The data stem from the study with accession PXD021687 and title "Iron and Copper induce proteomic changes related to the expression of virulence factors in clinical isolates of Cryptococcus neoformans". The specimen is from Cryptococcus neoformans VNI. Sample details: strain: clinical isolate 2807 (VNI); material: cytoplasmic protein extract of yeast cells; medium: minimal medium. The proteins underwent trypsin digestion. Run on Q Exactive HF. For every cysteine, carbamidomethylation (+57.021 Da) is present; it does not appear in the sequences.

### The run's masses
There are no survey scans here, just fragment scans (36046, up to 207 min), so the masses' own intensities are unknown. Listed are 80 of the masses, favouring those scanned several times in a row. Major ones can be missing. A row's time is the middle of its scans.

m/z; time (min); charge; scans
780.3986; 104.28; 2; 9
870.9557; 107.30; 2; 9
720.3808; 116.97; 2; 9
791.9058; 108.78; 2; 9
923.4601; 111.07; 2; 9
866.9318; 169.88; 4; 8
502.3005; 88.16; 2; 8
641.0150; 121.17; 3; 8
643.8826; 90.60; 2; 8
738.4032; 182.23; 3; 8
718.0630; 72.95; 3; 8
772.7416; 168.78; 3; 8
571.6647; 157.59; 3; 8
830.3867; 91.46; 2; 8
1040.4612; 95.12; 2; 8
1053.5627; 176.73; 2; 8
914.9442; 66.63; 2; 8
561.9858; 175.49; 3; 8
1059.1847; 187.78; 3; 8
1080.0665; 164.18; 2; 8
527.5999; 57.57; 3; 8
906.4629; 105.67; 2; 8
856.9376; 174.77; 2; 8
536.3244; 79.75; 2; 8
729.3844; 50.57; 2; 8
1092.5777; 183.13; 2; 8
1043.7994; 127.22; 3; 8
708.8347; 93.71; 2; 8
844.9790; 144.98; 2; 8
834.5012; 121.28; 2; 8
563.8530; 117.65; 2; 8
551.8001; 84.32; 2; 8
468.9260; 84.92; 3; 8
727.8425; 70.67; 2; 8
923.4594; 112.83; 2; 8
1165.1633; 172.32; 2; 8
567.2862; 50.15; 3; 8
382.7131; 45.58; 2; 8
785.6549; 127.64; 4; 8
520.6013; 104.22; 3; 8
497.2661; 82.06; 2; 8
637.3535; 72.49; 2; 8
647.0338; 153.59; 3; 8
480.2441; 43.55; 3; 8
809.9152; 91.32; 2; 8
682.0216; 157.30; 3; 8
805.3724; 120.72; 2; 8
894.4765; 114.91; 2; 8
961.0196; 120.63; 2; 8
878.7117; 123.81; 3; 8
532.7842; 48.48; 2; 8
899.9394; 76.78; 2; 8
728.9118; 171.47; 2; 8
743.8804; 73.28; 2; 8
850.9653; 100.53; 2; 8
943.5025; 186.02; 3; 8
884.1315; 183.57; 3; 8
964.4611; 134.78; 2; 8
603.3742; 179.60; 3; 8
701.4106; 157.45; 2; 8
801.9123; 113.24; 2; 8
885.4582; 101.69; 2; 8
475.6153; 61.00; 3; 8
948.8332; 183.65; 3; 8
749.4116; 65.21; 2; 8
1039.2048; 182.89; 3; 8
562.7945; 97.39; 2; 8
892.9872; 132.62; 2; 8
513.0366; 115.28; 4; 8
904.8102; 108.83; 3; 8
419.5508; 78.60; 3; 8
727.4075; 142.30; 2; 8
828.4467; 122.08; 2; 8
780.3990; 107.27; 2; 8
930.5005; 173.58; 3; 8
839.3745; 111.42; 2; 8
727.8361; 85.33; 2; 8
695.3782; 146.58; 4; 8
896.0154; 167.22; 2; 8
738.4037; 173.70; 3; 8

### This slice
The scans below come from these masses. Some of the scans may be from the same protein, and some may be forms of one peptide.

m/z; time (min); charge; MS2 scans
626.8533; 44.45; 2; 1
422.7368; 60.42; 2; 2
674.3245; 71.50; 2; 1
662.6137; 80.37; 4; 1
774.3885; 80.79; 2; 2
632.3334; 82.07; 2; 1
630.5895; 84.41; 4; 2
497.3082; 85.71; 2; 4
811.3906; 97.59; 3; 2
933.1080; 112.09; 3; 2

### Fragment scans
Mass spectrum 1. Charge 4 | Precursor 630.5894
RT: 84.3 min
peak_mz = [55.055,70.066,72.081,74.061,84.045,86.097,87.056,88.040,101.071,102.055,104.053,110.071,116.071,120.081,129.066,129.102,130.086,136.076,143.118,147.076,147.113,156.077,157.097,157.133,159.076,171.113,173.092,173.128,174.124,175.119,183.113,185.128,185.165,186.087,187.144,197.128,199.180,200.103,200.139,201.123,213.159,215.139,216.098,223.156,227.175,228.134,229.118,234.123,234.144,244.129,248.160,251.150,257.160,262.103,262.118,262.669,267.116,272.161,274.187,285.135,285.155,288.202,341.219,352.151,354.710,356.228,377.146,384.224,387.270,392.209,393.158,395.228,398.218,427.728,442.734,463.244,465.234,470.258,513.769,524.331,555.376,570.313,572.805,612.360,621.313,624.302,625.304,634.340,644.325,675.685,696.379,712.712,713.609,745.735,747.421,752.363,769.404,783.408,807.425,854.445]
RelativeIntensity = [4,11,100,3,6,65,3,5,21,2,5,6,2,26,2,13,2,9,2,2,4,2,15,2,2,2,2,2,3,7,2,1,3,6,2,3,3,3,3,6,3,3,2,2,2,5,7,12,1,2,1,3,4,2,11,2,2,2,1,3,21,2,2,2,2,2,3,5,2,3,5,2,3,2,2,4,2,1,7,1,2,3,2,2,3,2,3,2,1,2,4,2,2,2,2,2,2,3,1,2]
Fragment ions: {"175.119": "y1", "274.187": "y2", "387.270": "y3", "524.331": "y4", "262.669": "y4^2", "696.379": "y6", "783.408": "y7", "392.209": "y7^2", "854.445": "y8", "427.728": "y8^2", "463.244": "y9^2", "513.769": "y10^2", "570.313": "y11^2", "712.712": "y20^3", "745.735": "y21^3", "807.425": "y23^3", "157.097": "b2", "285.155": "b3", "384.224": "b4", "129.102": "a2", "257.160": "a3", "356.228": "a4", "159.076": "int(AS)", "173.092": "int(TA)", "185.165": "int(VI-CO)", "186.087": "int(GQ)", "187.144": "int(LT-CO)", "197.128": "int(LT-H2O)", "199.180": "int(LL-CO)", "200.139": "int(QV-CO)", "213.159": "int(VI)", "215.139": "int(LT)", "216.098": "int(ASG)", "223.156": "int(HL-CO)", "227.175": "int(LL)", "228.134": "int(QV)", "244.129": "int(TAA)", "251.150": "int(HL)", "285.135": "int(FH)", "341.219": "int(QVI)", "398.218": "int(IFH)", "70.066": "imm. P", "72.081": "imm. V", "74.061": "imm. T", "84.045": "imm. Q-NH3", "86.097": "imm. L/I", "87.056": "imm. N", "88.040": "imm. D", "101.071": "imm. Q", "110.071": "imm. H", "120.081": "imm. F"}
Candidate peptides:
  VGQVIFHPTSSNLLTAASGDHLVR, almost certain, 99%
From: Coronin (CNAG_05301, J9VJD9)

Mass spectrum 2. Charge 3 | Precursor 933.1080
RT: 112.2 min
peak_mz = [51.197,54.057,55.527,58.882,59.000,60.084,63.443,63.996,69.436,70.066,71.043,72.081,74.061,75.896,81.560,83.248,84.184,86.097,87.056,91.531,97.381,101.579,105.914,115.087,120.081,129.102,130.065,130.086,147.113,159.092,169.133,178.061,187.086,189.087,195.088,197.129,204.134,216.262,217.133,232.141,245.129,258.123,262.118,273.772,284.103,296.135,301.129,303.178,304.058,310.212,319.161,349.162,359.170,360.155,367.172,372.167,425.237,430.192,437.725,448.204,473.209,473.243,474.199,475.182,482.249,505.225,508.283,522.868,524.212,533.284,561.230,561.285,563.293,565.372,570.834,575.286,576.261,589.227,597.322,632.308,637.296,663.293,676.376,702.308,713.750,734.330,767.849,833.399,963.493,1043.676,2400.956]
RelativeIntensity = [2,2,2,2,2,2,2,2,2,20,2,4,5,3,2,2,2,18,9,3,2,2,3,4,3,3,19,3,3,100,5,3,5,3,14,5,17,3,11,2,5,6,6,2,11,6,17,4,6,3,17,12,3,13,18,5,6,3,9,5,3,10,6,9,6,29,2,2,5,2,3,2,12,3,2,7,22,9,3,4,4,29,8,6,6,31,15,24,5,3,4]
Fragment ions: {"147.113": "y1", "74.061": "y1^2", "204.134": "y2", "319.161": "y3", "448.204": "y4", "505.225": "y5", "576.261": "y6", "663.293": "y7", "734.330": "y8", "833.399": "y9", "767.849": "y15^2", "195.088": "b2", "296.135": "b3", "367.172": "b4", "563.293": "b6", "676.376": "b7", "963.493": "b10", "482.249": "b10^2", "575.286": "b11^2", "632.308": "b12^2", "129.102": "y1-H2O", "130.086": "y1-NH3", "430.192": "y4-H2O", "349.162": "b4-H2O", "437.725": "b9-H2O^2", "473.243": "b10-H2O^2", "169.133": "int(PV-CO)", "197.129": "int(PV)", "217.133": "int(PF-CO)", "245.129": "int(PF)", "258.123": "int(AW)", "301.129": "int(WN)", "310.212": "int(PVL)", "359.170": "int(TAW)", "360.155": "int(PFD)", "372.167": "int(AWN)", "425.237": "int(PVLD)", "474.199": "int(DTAW)", "475.182": "int(PFDD)", "589.227": "int(PFDDN)", "597.322": "int(PVLDTA)", "702.308": "int(PFDDNI)", "70.066": "imm. P", "72.081": "imm. V", "86.097": "imm. L/I", "87.056": "imm. N", "120.081": "imm. F", "159.092": "imm. W"}
Candidate peptides:
  GHTAPVLDTAWNPFDDNIVASAGEDGK, almost certain, 99%
From: Coronin (CNAG_05301, J9VJD9)

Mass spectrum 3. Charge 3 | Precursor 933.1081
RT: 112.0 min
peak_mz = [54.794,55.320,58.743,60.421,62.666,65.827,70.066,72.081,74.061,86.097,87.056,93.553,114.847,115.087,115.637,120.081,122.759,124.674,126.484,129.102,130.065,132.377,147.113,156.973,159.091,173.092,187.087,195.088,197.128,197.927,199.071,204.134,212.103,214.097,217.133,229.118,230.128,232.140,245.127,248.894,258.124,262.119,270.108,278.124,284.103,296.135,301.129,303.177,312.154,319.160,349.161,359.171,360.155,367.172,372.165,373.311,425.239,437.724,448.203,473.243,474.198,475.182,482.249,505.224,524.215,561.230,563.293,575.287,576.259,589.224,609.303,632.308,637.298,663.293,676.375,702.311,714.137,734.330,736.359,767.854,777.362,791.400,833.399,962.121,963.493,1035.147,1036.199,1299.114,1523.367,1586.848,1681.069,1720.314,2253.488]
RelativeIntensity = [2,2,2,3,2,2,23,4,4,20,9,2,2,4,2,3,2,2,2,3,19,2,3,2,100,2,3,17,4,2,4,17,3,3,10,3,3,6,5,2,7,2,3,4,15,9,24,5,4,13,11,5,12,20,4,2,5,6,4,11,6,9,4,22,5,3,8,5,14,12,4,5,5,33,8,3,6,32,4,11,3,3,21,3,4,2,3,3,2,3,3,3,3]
Same precursor as scan 2 and at about the same time. Recurring here: that scan's y3, y4, y5, y6, y7, y8, y9 and y15^2.
Fragment ions: {"147.113": "y1", "74.061": "y1^2", "204.134": "y2", "319.160": "y3", "448.203": "y4", "505.224": "y5", "576.259": "y6", "663.293": "y7", "734.330": "y8", "833.399": "y9", "767.854": "y15^2", "195.088": "b2", "296.135": "b3", "367.172": "b4", "563.293": "b6", "676.375": "b7", "791.400": "b8", "963.493": "b10", "482.249": "b10^2", "575.287": "b11^2", "632.308": "b12^2", "129.102": "y1-H2O", "278.124": "b3-H2O", "349.161": "b4-H2O", "437.724": "b9-H2O^2", "473.243": "b10-H2O^2", "173.092": "int(TA)", "197.128": "int(PV)", "212.103": "int(NP)", "217.133": "int(PF-CO)", "229.118": "int(LD)", "230.128": "int(AW-CO)", "245.127": "int(PF)", "258.124": "int(AW)", "301.129": "int(WN)", "359.171": "int(TAW)", "360.155": "int(PFD)", "372.165": "int(AWN)", "425.239": "int(PVLD)", "474.198": "int(DTAW)", "475.182": "int(PFDD)", "589.224": "int(PFDDN)", "702.311": "int(PFDDNI)", "70.066": "imm. P", "72.081": "imm. V", "86.097": "imm. L/I", "87.056": "imm. N", "120.081": "imm. F", "159.091": "imm. W"}
Candidate peptides:
  GHTAPVLDTAWNPFDDNIVASAGEDGK, almost certain, 99%
From: Coronin (CNAG_05301, J9VJD9)

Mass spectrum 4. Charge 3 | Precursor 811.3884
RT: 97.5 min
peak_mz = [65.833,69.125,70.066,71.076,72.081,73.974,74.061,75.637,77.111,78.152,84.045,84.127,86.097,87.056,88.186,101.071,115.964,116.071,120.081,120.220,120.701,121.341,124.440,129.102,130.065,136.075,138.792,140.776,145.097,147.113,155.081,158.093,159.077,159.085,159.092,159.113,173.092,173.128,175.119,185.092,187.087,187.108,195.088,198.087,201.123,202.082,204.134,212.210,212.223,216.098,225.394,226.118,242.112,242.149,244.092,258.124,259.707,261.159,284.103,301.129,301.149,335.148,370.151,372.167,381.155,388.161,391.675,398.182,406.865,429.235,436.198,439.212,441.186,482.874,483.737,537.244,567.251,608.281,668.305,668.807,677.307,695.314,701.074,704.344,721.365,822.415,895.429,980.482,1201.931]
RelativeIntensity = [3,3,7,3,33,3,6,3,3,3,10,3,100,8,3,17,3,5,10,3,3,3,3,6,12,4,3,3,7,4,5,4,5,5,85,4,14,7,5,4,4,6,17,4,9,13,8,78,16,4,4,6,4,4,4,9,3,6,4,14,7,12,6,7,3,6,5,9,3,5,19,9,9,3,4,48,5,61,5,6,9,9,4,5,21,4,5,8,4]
Fragment ions: {"175.119": "y1", "335.148": "y2", "436.198": "y3", "537.244": "y4", "608.281": "y5", "721.365": "y6", "822.415": "y7", "980.482": "y9", "195.088": "b2", "567.251": "b6", "695.314": "b7", "391.675": "b8^2", "895.429": "b9", "483.737": "b10^2", "677.307": "b13^2", "158.093": "y1-NH3", "704.344": "y6-NH3", "439.212": "b9-H2O^2", "668.305": "b13-H2O^2", "668.807": "b13-NH3^2", "145.097": "int(AT-CO)", "155.081": "int(AT-H2O)", "159.077": "int(GT)", "159.113": "int(SV-CO)", "173.092": "int(AT)", "173.128": "int(SI-CO)", "187.108": "int(SV)", "198.087": "int(QS-H2O)", "201.123": "int(SI)", "202.082": "int(NS)", "216.098": "int(QS)", "242.149": "int(IQ)", "258.124": "int(AW)", "301.129": "int(WN)", "301.149": "int(NSV)", "370.151": "int(WNS-H2O)", "372.167": "int(AWN)", "388.161": "int(WNS)", "72.081": "imm. V", "74.061": "imm. T", "84.045": "imm. Q-NH3", "86.097": "imm. L/I", "87.056": "imm. N", "101.071": "imm. Q", "159.092": "imm. W"}
Candidate peptides:
  GHGDSIQSIAWNSVGTTLATTCR, highly likely, 90%
From: Coronin (CNAG_05301, J9VJD9)

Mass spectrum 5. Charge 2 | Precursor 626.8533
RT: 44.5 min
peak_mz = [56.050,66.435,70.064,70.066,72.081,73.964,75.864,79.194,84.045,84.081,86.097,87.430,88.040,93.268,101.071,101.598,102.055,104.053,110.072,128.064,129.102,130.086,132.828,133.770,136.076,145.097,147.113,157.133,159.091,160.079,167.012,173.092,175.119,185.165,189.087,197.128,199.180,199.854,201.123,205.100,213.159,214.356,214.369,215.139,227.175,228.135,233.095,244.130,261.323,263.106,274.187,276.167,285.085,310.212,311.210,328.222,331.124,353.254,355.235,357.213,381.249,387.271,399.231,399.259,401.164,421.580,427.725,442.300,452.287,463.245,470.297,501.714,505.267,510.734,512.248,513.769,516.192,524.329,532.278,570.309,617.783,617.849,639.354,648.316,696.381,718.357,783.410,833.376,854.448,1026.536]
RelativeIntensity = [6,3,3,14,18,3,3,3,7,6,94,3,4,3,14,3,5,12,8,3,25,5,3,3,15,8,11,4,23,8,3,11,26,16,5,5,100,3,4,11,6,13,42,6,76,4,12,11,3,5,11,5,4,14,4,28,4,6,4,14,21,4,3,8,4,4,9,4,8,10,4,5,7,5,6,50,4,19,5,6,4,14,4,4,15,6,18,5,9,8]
Relative to scan 1, this peptide measures about 1266.64 Da lighter. Shared peaks include that scan's y4, y6, y7, y8, y8^2, y9^2, y10^2 and y11^2.
Fragment ions: {"175.119": "y1", "274.187": "y2", "387.271": "y3", "524.329": "y4", "639.354": "y5", "696.381": "y6", "783.410": "y7", "854.448": "y8", "427.725": "y8^2", "463.245": "y9^2", "1026.536": "y10", "513.769": "y10^2", "570.309": "y11^2", "227.175": "b2", "328.222": "b3", "399.259": "b4", "470.297": "b5", "310.212": "b3-H2O", "381.249": "b4-H2O", "452.287": "b5-H2O", "199.180": "a2", "442.300": "a5", "617.849": "p-H2O^2", "145.097": "int(TA-CO)", "173.092": "int(TA)", "185.165": "int(LV-CO)", "197.128": "int(LT-H2O)", "213.159": "int(LV)", "215.139": "int(LT)", "244.130": "int(TAA)", "331.124": "int(ASGD)", "357.213": "int(LTAA)", "72.081": "imm. V", "86.097": "imm. L/I", "88.040": "imm. D", "110.072": "imm. H"}
Candidate peptides:
  LLTAASGDHLVR, almost certain, 99%
From: Coronin (CNAG_05301, J9VJD9)

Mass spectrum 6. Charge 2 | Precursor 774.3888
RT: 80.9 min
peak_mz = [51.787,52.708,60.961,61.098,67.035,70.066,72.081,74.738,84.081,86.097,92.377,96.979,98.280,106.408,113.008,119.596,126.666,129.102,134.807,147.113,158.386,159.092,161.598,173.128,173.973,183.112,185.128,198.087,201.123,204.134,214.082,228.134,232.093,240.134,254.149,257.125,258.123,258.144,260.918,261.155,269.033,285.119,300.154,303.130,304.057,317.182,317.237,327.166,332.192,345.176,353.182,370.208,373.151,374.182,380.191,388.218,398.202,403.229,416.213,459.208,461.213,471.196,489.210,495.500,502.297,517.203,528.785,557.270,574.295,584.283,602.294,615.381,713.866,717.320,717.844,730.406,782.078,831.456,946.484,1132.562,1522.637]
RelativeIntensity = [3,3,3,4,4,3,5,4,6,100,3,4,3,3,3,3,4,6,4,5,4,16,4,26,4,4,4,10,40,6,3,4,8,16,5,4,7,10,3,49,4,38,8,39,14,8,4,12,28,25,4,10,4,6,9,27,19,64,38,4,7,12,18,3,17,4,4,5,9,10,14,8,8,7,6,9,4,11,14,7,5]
Fragment ions: {"147.113": "y1", "204.134": "y2", "261.155": "y3", "332.192": "y4", "403.229": "y5", "502.297": "y6", "615.381": "y7", "730.406": "y8", "831.456": "y9", "946.484": "y10", "1132.562": "y11", "717.844": "y15^2", "201.123": "b2", "258.144": "b3", "345.176": "b4", "416.213": "b5", "602.294": "b6", "717.320": "b7", "129.102": "y1-H2O", "183.112": "b2-H2O", "240.134": "b3-H2O", "327.166": "b4-H2O", "398.202": "b5-H2O", "584.283": "b6-H2O", "173.128": "a2", "317.182": "a4", "388.218": "a5", "574.295": "a6", "214.082": "int(SGS-H2O)", "232.093": "int(SGS)", "257.125": "int(AAGG)", "258.123": "int(AW)", "303.130": "int(SGSA)", "373.151": "int(AWD)", "72.081": "imm. V", "84.081": "imm. K-NH3", "86.097": "imm. L/I", "159.092": "imm. W"}
Candidate peptides:
  ISGSAWDTDLVAAGGK, almost certain, 99%
From: Coronin (CNAG_05301, J9VJD9)

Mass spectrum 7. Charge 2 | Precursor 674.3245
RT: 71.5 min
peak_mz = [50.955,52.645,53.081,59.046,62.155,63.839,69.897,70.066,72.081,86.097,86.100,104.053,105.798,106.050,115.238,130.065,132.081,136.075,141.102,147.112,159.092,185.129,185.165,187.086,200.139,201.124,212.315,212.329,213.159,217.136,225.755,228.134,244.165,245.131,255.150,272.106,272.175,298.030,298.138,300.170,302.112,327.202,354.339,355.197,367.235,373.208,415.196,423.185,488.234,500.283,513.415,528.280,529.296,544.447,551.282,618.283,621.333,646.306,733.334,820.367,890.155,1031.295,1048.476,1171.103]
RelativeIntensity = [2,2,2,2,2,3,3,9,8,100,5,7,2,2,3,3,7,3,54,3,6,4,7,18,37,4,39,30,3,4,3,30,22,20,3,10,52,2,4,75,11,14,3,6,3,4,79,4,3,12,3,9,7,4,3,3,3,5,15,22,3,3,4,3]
Fragment ions: {"147.112": "y1", "244.165": "y2", "373.208": "y3", "488.234": "y4", "646.306": "y6", "733.334": "y7", "820.367": "y8", "1048.476": "y10", "300.170": "b2", "415.196": "b3", "528.280": "b4", "355.197": "y3-H2O", "272.175": "a2", "500.283": "a4", "201.124": "int(IS)", "302.112": "int(WD)", "70.066": "imm. P", "86.097": "imm. L/I", "159.092": "imm. W"}
Candidate peptides:
  LWDISSSADEPK, almost certain, 99%
From: Coronin (CNAG_05301, J9VJD9)

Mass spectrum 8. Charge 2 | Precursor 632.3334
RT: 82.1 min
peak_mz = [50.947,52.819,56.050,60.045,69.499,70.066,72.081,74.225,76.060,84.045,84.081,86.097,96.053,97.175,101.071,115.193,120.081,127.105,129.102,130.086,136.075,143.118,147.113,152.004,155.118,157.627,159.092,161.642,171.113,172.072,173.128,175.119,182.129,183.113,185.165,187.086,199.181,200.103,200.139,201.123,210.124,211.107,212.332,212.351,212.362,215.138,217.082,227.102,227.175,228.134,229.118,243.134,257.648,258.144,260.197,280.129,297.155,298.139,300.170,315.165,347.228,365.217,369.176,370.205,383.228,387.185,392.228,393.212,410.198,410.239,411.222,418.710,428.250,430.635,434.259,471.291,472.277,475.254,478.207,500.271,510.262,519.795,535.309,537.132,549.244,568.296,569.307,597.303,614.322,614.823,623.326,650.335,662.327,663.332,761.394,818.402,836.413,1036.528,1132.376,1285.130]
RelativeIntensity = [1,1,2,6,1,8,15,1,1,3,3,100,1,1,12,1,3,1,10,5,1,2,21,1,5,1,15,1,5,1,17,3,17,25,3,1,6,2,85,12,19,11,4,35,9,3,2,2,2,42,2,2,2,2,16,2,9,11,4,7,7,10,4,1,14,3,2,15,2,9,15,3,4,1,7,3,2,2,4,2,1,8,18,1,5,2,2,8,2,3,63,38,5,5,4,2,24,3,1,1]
Fragment ions: {"147.113": "y1", "260.197": "y2", "347.228": "y3", "434.259": "y4", "535.309": "y5", "650.335": "y6", "836.413": "y7", "418.710": "y7^2", "475.254": "y8^2", "1036.528": "y9", "228.134": "b2", "315.165": "b3", "428.250": "b4", "129.102": "y1-H2O", "130.086": "y1-NH3", "818.402": "y7-H2O", "410.198": "y7-NH3^2", "210.124": "b2-H2O", "211.107": "b2-NH3", "297.155": "b3-H2O", "298.139": "b3-NH3", "410.239": "b4-H2O", "411.222": "b4-NH3", "597.303": "b5-NH3", "101.071": "a1", "200.139": "a2", "623.326": "p-H2O^2", "173.128": "int(SL-CO)", "183.113": "int(SL-H2O)", "201.123": "int(SL)", "217.082": "int(DT)", "300.170": "int(LW)", "60.045": "imm. S", "72.081": "imm. V", "84.045": "imm. Q-NH3", "84.081": "imm. K-NH3", "86.097": "imm. L/I", "159.092": "imm. W"}
Candidate peptides:
  QVSLWDTSSLK, almost certain, 99%
From: Coronin (CNAG_05301, J9VJD9)
Probable co-eluting peptide: LGSEIVLAGMDR, 2+, precursor 630.83. Ions: b2 171.113, y1 175.119, b3 258.144, b4 387.185, y4 478.207, b5 500.271, y5 549.244, y6 662.327, y7 761.394

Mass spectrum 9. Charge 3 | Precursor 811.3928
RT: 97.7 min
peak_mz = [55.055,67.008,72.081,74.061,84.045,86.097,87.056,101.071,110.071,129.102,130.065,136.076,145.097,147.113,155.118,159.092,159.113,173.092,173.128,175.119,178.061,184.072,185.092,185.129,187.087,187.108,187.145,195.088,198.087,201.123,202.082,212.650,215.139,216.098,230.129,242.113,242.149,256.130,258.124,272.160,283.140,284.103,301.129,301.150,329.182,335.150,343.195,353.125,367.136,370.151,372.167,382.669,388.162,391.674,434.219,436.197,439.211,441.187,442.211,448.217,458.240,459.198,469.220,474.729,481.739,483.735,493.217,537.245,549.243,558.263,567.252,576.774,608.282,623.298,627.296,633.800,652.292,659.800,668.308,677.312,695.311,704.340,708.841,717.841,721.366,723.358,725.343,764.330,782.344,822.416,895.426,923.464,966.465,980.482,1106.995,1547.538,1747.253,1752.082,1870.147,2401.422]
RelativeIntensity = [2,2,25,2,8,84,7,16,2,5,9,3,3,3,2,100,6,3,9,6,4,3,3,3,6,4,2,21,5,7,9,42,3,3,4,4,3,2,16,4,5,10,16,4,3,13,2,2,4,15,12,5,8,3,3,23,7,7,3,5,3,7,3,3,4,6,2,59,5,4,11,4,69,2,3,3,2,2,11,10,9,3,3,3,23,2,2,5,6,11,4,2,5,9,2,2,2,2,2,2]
Same precursor as scan 4 and at about the same time. The peaks in common include scan 4's y1, y2, y3, y4, y5, y6, y7 and y9.
Fragment ions: {"175.119": "y1", "335.150": "y2", "436.197": "y3", "537.245": "y4", "608.282": "y5", "721.366": "y6", "822.416": "y7", "923.464": "y8", "980.482": "y9", "195.088": "b2", "367.136": "b4", "184.072": "b4^2", "567.252": "b6", "695.311": "b7", "782.344": "b8", "391.674": "b8^2", "895.426": "b9", "448.217": "b9^2", "966.465": "b10", "483.735": "b10^2", "576.774": "b11^2", "633.800": "b12^2", "677.312": "b13^2", "704.340": "y6-NH3", "481.739": "y9-H2O^2", "725.343": "y13-NH3^2", "549.243": "b6-H2O", "764.330": "b8-H2O", "382.669": "b8-H2O^2", "439.211": "b9-H2O^2", "474.729": "b10-H2O^2", "668.308": "b13-H2O^2", "717.841": "b14-H2O^2", "145.097": "int(AT-CO)", "159.113": "int(SV-CO)", "173.092": "int(AT)", "173.128": "int(SI-CO)", "185.129": "int(IA)", "187.108": "int(SV)", "187.145": "int(TL-CO)", "198.087": "int(QS-H2O)", "201.123": "int(SI)", "202.082": "int(NS)", "215.139": "int(TL)", "216.098": "int(QS)", "230.129": "int(AW-CO)", "242.149": "int(IQ)", "258.124": "int(AW)", "272.160": "int(SIA)", "283.140": "int(NSV-H2O)", "301.129": "int(WN)", "301.150": "int(NSV)", "329.182": "int(SIQ)", "370.151": "int(WNS-H2O)", "372.167": "int(AWN)", "388.162": "int(WNS)", "458.240": "int(SIAW)", "459.198": "int(AWNS)", "72.081": "imm. V", "74.061": "imm. T", "84.045": "imm. Q-NH3", "86.097": "imm. L/I", "87.056": "imm. N", "101.071": "imm. Q", "110.071": "imm. H", "159.092": "imm. W"}
Candidate peptides:
  GHGDSIQSIAWNSVGTTLATTCR, almost certain, 99%
From: Coronin (CNAG_05301, J9VJD9)

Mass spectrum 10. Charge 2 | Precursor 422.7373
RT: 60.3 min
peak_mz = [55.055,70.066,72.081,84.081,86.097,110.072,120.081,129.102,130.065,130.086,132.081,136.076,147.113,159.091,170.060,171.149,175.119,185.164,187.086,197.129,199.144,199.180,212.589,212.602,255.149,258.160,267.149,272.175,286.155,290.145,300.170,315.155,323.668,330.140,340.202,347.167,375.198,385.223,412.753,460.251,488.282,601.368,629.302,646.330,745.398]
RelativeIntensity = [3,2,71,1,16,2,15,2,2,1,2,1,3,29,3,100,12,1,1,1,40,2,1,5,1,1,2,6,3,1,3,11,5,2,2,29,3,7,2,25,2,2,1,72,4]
Fragment ions: {"175.119": "y1", "290.145": "y2", "347.167": "y3", "460.251": "y4", "646.330": "y5", "323.668": "y5^2", "745.398": "y6", "199.144": "b2", "385.223": "b3", "330.140": "y3-NH3", "629.302": "y5-NH3", "315.155": "y5-NH3^2", "171.149": "a2", "258.160": "int(VW-CO)", "272.175": "int(WL-CO)", "286.155": "int(VW)", "300.170": "int(WL)", "72.081": "imm. V", "86.097": "imm. L/I", "159.091": "imm. W"}
Candidate peptides:
  VVWLGDR, almost certain, 99%
From: Coronin (CNAG_05301, J9VJD9)

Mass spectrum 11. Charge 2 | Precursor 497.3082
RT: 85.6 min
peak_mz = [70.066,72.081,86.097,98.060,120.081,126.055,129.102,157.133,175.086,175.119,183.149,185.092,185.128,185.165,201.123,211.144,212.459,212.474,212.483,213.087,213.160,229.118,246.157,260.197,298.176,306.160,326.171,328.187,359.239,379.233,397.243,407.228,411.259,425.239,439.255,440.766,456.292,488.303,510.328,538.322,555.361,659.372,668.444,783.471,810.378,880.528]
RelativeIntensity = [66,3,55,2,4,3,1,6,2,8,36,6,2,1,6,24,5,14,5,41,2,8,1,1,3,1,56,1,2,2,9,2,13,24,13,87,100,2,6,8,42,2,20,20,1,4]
Fragment ions: {"175.119": "y1", "246.157": "y2", "359.239": "y3", "456.292": "y4", "555.361": "y5", "668.444": "y6", "783.471": "y7", "880.528": "y8", "440.766": "y8^2", "211.144": "b2", "326.171": "b3", "439.255": "b4", "538.322": "b5", "183.149": "a2", "298.176": "a3", "411.259": "a4", "510.328": "a5", "488.303": "p-H2O^2", "157.133": "int(LA-CO)", "185.092": "int(PD-CO)", "185.128": "int(LA)", "185.165": "int(IV-CO)", "201.123": "int(DI-CO)", "213.087": "int(PD)", "213.160": "int(IV)", "229.118": "int(DI)", "328.187": "int(DIV)", "425.239": "int(PDIV)", "70.066": "imm. P", "72.081": "imm. V", "86.097": "imm. L/I"}
Candidate peptides:
  LPDIVPLAR, almost certain, 99%
From: Coronin (CNAG_05301, J9VJD9)

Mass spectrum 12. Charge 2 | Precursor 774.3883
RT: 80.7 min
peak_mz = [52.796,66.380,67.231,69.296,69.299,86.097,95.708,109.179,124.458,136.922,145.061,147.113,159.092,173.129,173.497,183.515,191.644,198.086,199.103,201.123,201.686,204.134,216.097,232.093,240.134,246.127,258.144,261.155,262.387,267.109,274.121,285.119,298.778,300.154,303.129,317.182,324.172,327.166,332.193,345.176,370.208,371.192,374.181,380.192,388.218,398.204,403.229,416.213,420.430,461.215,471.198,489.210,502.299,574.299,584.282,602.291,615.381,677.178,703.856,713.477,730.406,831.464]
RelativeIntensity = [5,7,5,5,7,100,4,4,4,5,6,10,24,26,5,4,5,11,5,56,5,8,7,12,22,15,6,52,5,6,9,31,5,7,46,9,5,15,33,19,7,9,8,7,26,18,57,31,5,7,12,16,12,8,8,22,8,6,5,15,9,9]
The same precursor as scan 6 and at about the same time. Recurring here: that scan's y1, y2, y3, y4, y5, y6, y7 and y8.
Fragment ions: {"147.113": "y1", "204.134": "y2", "261.155": "y3", "332.193": "y4", "403.229": "y5", "502.299": "y6", "615.381": "y7", "730.406": "y8", "201.123": "b2", "258.144": "b3", "345.176": "b4", "416.213": "b5", "602.291": "b6", "240.134": "b3-H2O", "327.166": "b4-H2O", "398.204": "b5-H2O", "584.282": "b6-H2O", "173.129": "a2", "317.182": "a4", "388.218": "a5", "574.299": "a6", "145.061": "int(SG)", "198.086": "int(GSA-H2O)", "216.097": "int(GSA)", "232.093": "int(SGS)", "303.129": "int(SGSA)", "86.097": "imm. L/I", "159.092": "imm. W"}
Candidate peptides:
  ISGSAWDTDLVAAGGK, almost certain, 99%
From: Coronin (CNAG_05301, J9VJD9)

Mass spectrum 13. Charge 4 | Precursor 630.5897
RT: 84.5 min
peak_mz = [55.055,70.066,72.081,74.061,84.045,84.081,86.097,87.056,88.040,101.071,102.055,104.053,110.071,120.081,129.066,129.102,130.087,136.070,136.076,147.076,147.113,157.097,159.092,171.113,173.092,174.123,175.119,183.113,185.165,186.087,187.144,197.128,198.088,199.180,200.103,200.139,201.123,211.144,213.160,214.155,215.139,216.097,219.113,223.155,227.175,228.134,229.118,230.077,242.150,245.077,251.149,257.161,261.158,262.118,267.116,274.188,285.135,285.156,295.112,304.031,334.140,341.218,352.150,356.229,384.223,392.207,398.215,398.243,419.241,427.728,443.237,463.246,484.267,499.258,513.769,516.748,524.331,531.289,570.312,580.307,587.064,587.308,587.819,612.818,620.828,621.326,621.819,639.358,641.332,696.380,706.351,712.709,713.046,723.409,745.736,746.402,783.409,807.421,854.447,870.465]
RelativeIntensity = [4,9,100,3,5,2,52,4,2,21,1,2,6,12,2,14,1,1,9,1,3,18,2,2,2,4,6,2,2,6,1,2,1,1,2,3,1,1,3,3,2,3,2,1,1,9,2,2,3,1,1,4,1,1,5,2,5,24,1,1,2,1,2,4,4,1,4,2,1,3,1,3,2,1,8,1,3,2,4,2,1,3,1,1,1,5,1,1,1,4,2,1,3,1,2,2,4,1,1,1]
The same precursor as scan 1 and at about the same time. The peaks in common include scan 1's y8, y8^2, y9^2, y10^2, y11^2, y20^3, y21^3 and y23^3.
Fragment ions: {"175.119": "y1", "274.188": "y2", "524.331": "y4", "639.358": "y5", "696.380": "y6", "783.409": "y7", "392.207": "y7^2", "854.447": "y8", "427.728": "y8^2", "463.246": "y9^2", "513.769": "y10^2", "570.312": "y11^2", "580.307": "y17^3", "712.709": "y20^3", "745.736": "y21^3", "807.421": "y23^3", "157.097": "b2", "285.156": "b3", "384.223": "b4", "129.102": "a2", "257.161": "a3", "356.229": "a4", "173.092": "int(TA)", "185.165": "int(VI-CO)", "186.087": "int(GQ)", "187.144": "int(LT-CO)", "197.128": "int(LT-H2O)", "198.088": "int(ASG-H2O)", "199.180": "int(LL-CO)", "200.139": "int(QV-CO)", "213.160": "int(VI)", "215.139": "int(LT)", "216.097": "int(ASG)", "223.155": "int(HL-CO)", "227.175": "int(LL)", "228.134": "int(QV)", "251.149": "int(HL)", "261.158": "int(IF)", "285.135": "int(FH)", "341.218": "int(QVI)", "398.243": "int(GQVI)", "70.066": "imm. P", "72.081": "imm. V", "74.061": "imm. T", "84.045": "imm. Q-NH3", "86.097": "imm. L/I", "87.056": "imm. N", "88.040": "imm. D", "101.071": "imm. Q", "110.071": "imm. H", "120.081": "imm. F", "713.046": "y20^3+i"}
Candidate peptides:
  VGQVIFHPTSSNLLTAASGDHLVR, almost certain, 99%
From: Coronin (CNAG_05301, J9VJD9)

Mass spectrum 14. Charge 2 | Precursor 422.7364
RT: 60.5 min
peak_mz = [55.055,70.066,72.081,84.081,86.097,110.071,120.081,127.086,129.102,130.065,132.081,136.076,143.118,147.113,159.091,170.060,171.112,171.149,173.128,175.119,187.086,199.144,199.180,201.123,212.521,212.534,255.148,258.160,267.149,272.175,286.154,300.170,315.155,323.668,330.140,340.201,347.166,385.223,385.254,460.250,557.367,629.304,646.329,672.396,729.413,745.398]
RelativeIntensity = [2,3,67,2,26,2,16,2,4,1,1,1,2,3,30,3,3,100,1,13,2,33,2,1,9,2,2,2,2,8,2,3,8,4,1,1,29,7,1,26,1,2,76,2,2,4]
The same precursor as scan 10 and at about the same time. Recurring here: scan 10's b2, b3, y1, y3, y4, y5, y5^2 and y6.
Fragment ions: {"175.119": "y1", "347.166": "y3", "460.250": "y4", "646.329": "y5", "323.668": "y5^2", "745.398": "y6", "199.144": "b2", "385.223": "b3", "330.140": "y3-NH3", "629.304": "y5-NH3", "315.155": "y5-NH3^2", "171.149": "a2", "143.118": "int(LG-CO)", "171.112": "int(LG)", "258.160": "int(VW-CO)", "272.175": "int(WL-CO)", "286.154": "int(VW)", "300.170": "int(WL)", "72.081": "imm. V", "86.097": "imm. L/I", "159.091": "imm. W"}
Candidate peptides:
  VVWLGDR, almost certain, 99%
From: Coronin (CNAG_05301, J9VJD9)

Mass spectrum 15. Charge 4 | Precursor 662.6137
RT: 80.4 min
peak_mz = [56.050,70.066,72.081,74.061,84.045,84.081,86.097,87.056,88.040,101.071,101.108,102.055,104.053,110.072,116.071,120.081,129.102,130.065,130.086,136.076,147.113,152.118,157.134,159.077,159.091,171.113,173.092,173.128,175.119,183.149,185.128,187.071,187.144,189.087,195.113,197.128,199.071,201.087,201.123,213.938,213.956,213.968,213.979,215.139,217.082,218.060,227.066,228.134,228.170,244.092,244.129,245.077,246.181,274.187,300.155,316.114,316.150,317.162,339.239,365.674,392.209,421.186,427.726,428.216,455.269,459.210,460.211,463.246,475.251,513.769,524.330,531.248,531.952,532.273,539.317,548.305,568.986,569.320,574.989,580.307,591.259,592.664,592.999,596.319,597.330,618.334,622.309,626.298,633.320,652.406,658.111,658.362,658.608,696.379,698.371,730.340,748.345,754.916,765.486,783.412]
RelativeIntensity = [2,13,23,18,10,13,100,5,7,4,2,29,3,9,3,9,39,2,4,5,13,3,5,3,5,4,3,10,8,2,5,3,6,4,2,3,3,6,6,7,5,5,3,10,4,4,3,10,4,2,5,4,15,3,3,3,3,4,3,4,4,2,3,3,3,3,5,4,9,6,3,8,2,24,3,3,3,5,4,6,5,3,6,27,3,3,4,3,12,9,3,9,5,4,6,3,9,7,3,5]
Against scan 13, the neutral mass is about 128.10 Da heavier. Shared peaks include scan 13's y4, y6, y7, y7^2, y8^2, y9^2, y10^2 and y17^3.
Fragment ions: {"175.119": "y1", "274.187": "y2", "524.330": "y4", "696.379": "y6", "783.412": "y7", "392.209": "y7^2", "427.726": "y8^2", "463.246": "y9^2", "513.769": "y10^2", "580.307": "y17^3", "228.170": "b2", "455.269": "b8^2", "698.371": "b13^2", "754.916": "b14^2", "574.989": "b16^3", "618.334": "y12-NH3^2", "101.108": "a1", "658.111": "p-H2O^4", "658.362": "p-NH3^4", "244.129": "int(TAA)", "70.066": "imm. P", "72.081": "imm. V", "74.061": "imm. T", "84.045": "imm. Q-NH3", "84.081": "imm. K-NH3", "86.097": "imm. L/I", "87.056": "imm. N", "88.040": "imm. D", "101.071": "imm. Q", "110.072": "imm. H", "120.081": "imm. F", "658.608": "p-NH3^4+i"}
Candidate peptides:
  KVGQVIFHPTSSNLLTAASGDHLVR, almost certain, 99%
From: Coronin (CNAG_05301, J9VJD9)
Probable co-eluting peptide: KPIEAILNEFKGNEDAEDTGGGDVK, 4+, precursor 662.33. Ions: y1 147.113, y2 246.181, b3 339.239, y5 475.251, y6 532.273, b5 539.317, y7 633.320, b6 652.406, y8 748.345, b7 765.486

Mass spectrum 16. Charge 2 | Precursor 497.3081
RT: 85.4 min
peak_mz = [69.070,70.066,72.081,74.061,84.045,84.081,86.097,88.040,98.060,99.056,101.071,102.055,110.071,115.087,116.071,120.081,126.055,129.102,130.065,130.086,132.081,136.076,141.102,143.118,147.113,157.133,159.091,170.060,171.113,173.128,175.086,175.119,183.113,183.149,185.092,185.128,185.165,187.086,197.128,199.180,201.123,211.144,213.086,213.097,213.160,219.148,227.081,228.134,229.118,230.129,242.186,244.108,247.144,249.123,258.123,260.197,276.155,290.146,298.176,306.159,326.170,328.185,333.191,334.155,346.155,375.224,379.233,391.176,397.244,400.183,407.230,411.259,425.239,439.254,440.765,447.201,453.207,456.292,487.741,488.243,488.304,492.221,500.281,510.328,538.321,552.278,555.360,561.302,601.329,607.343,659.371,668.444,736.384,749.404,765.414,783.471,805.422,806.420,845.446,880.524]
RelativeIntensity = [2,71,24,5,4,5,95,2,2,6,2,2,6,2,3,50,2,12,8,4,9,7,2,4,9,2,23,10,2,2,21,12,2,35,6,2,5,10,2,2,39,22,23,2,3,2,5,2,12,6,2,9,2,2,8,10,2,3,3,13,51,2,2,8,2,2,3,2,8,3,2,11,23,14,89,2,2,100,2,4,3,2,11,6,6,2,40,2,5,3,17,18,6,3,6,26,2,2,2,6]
Same precursor as scan 11 and at about the same time. Recurring here: scan 11's b5, y1, y4, y5, y6, y7, y8 and y8^2.
Fragment ions: {"175.119": "y1", "456.292": "y4", "555.360": "y5", "668.444": "y6", "783.471": "y7", "880.524": "y8", "440.765": "y8^2", "211.144": "b2", "326.170": "b3", "439.254": "b4", "538.321": "b5", "183.149": "a2", "298.176": "a3", "411.259": "a4", "510.328": "a5", "488.304": "p-H2O^2", "157.133": "int(LA-CO)", "185.092": "int(PD-CO)", "185.128": "int(LA)", "185.165": "int(IV-CO)", "197.128": "int(VP)", "201.123": "int(DI-CO)", "213.086": "int(PD)", "213.160": "int(IV)", "229.118": "int(DI)", "328.185": "int(DIV)", "425.239": "int(PDIV)", "70.066": "imm. P", "72.081": "imm. V", "86.097": "imm. L/I", "88.040": "imm. D"}
Candidate peptides:
  LPDIVPLAR, almost certain, 99%
From: Coronin (CNAG_05301, J9VJD9)
Probable co-eluting peptide: WGFTPLDR, 2+, precursor 496.25. Ions: b2 244.108, y2 290.146, b3 391.176, b4 492.221, y4 500.281, y5 601.329, y7 805.422

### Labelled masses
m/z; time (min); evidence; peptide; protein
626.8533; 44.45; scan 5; LLTAASGDHLVR; Coronin (J9VJD9)
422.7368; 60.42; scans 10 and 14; VVWLGDR; Coronin (J9VJD9)
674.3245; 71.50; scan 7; LWDISSSADEPK; Coronin (J9VJD9)
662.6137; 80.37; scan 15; KVGQVIFHPTSSNLLTAASGDHLVR; Coronin (J9VJD9)
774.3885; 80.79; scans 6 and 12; ISGSAWDTDLVAAGGK; Coronin (J9VJD9)
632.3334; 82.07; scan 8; QVSLWDTSSLK; Coronin (J9VJD9)
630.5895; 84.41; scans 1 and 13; VGQVIFHPTSSNLLTAASGDHLVR; Coronin (J9VJD9)
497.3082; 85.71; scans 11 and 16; LPDIVPLAR; Coronin (J9VJD9)
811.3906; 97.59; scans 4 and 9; GHGDSIQSIAWNSVGTTLATTCR; Coronin (J9VJD9)
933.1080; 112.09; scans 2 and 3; GHTAPVLDTAWNPFDDNIVASAGEDGK; Coronin (J9VJD9)

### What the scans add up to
- Scans 1, 2, 3, 4, 5, 6, 7, 8, 9, 10, 11, 12, 13, 14, 15 and 16: 10 peptides of Coronin (CNAG_05301, J9VJD9). These scans cover residues 27-42, 77-112, 148-184, 189-211, 241-247 and 262-272 of its 695 residues.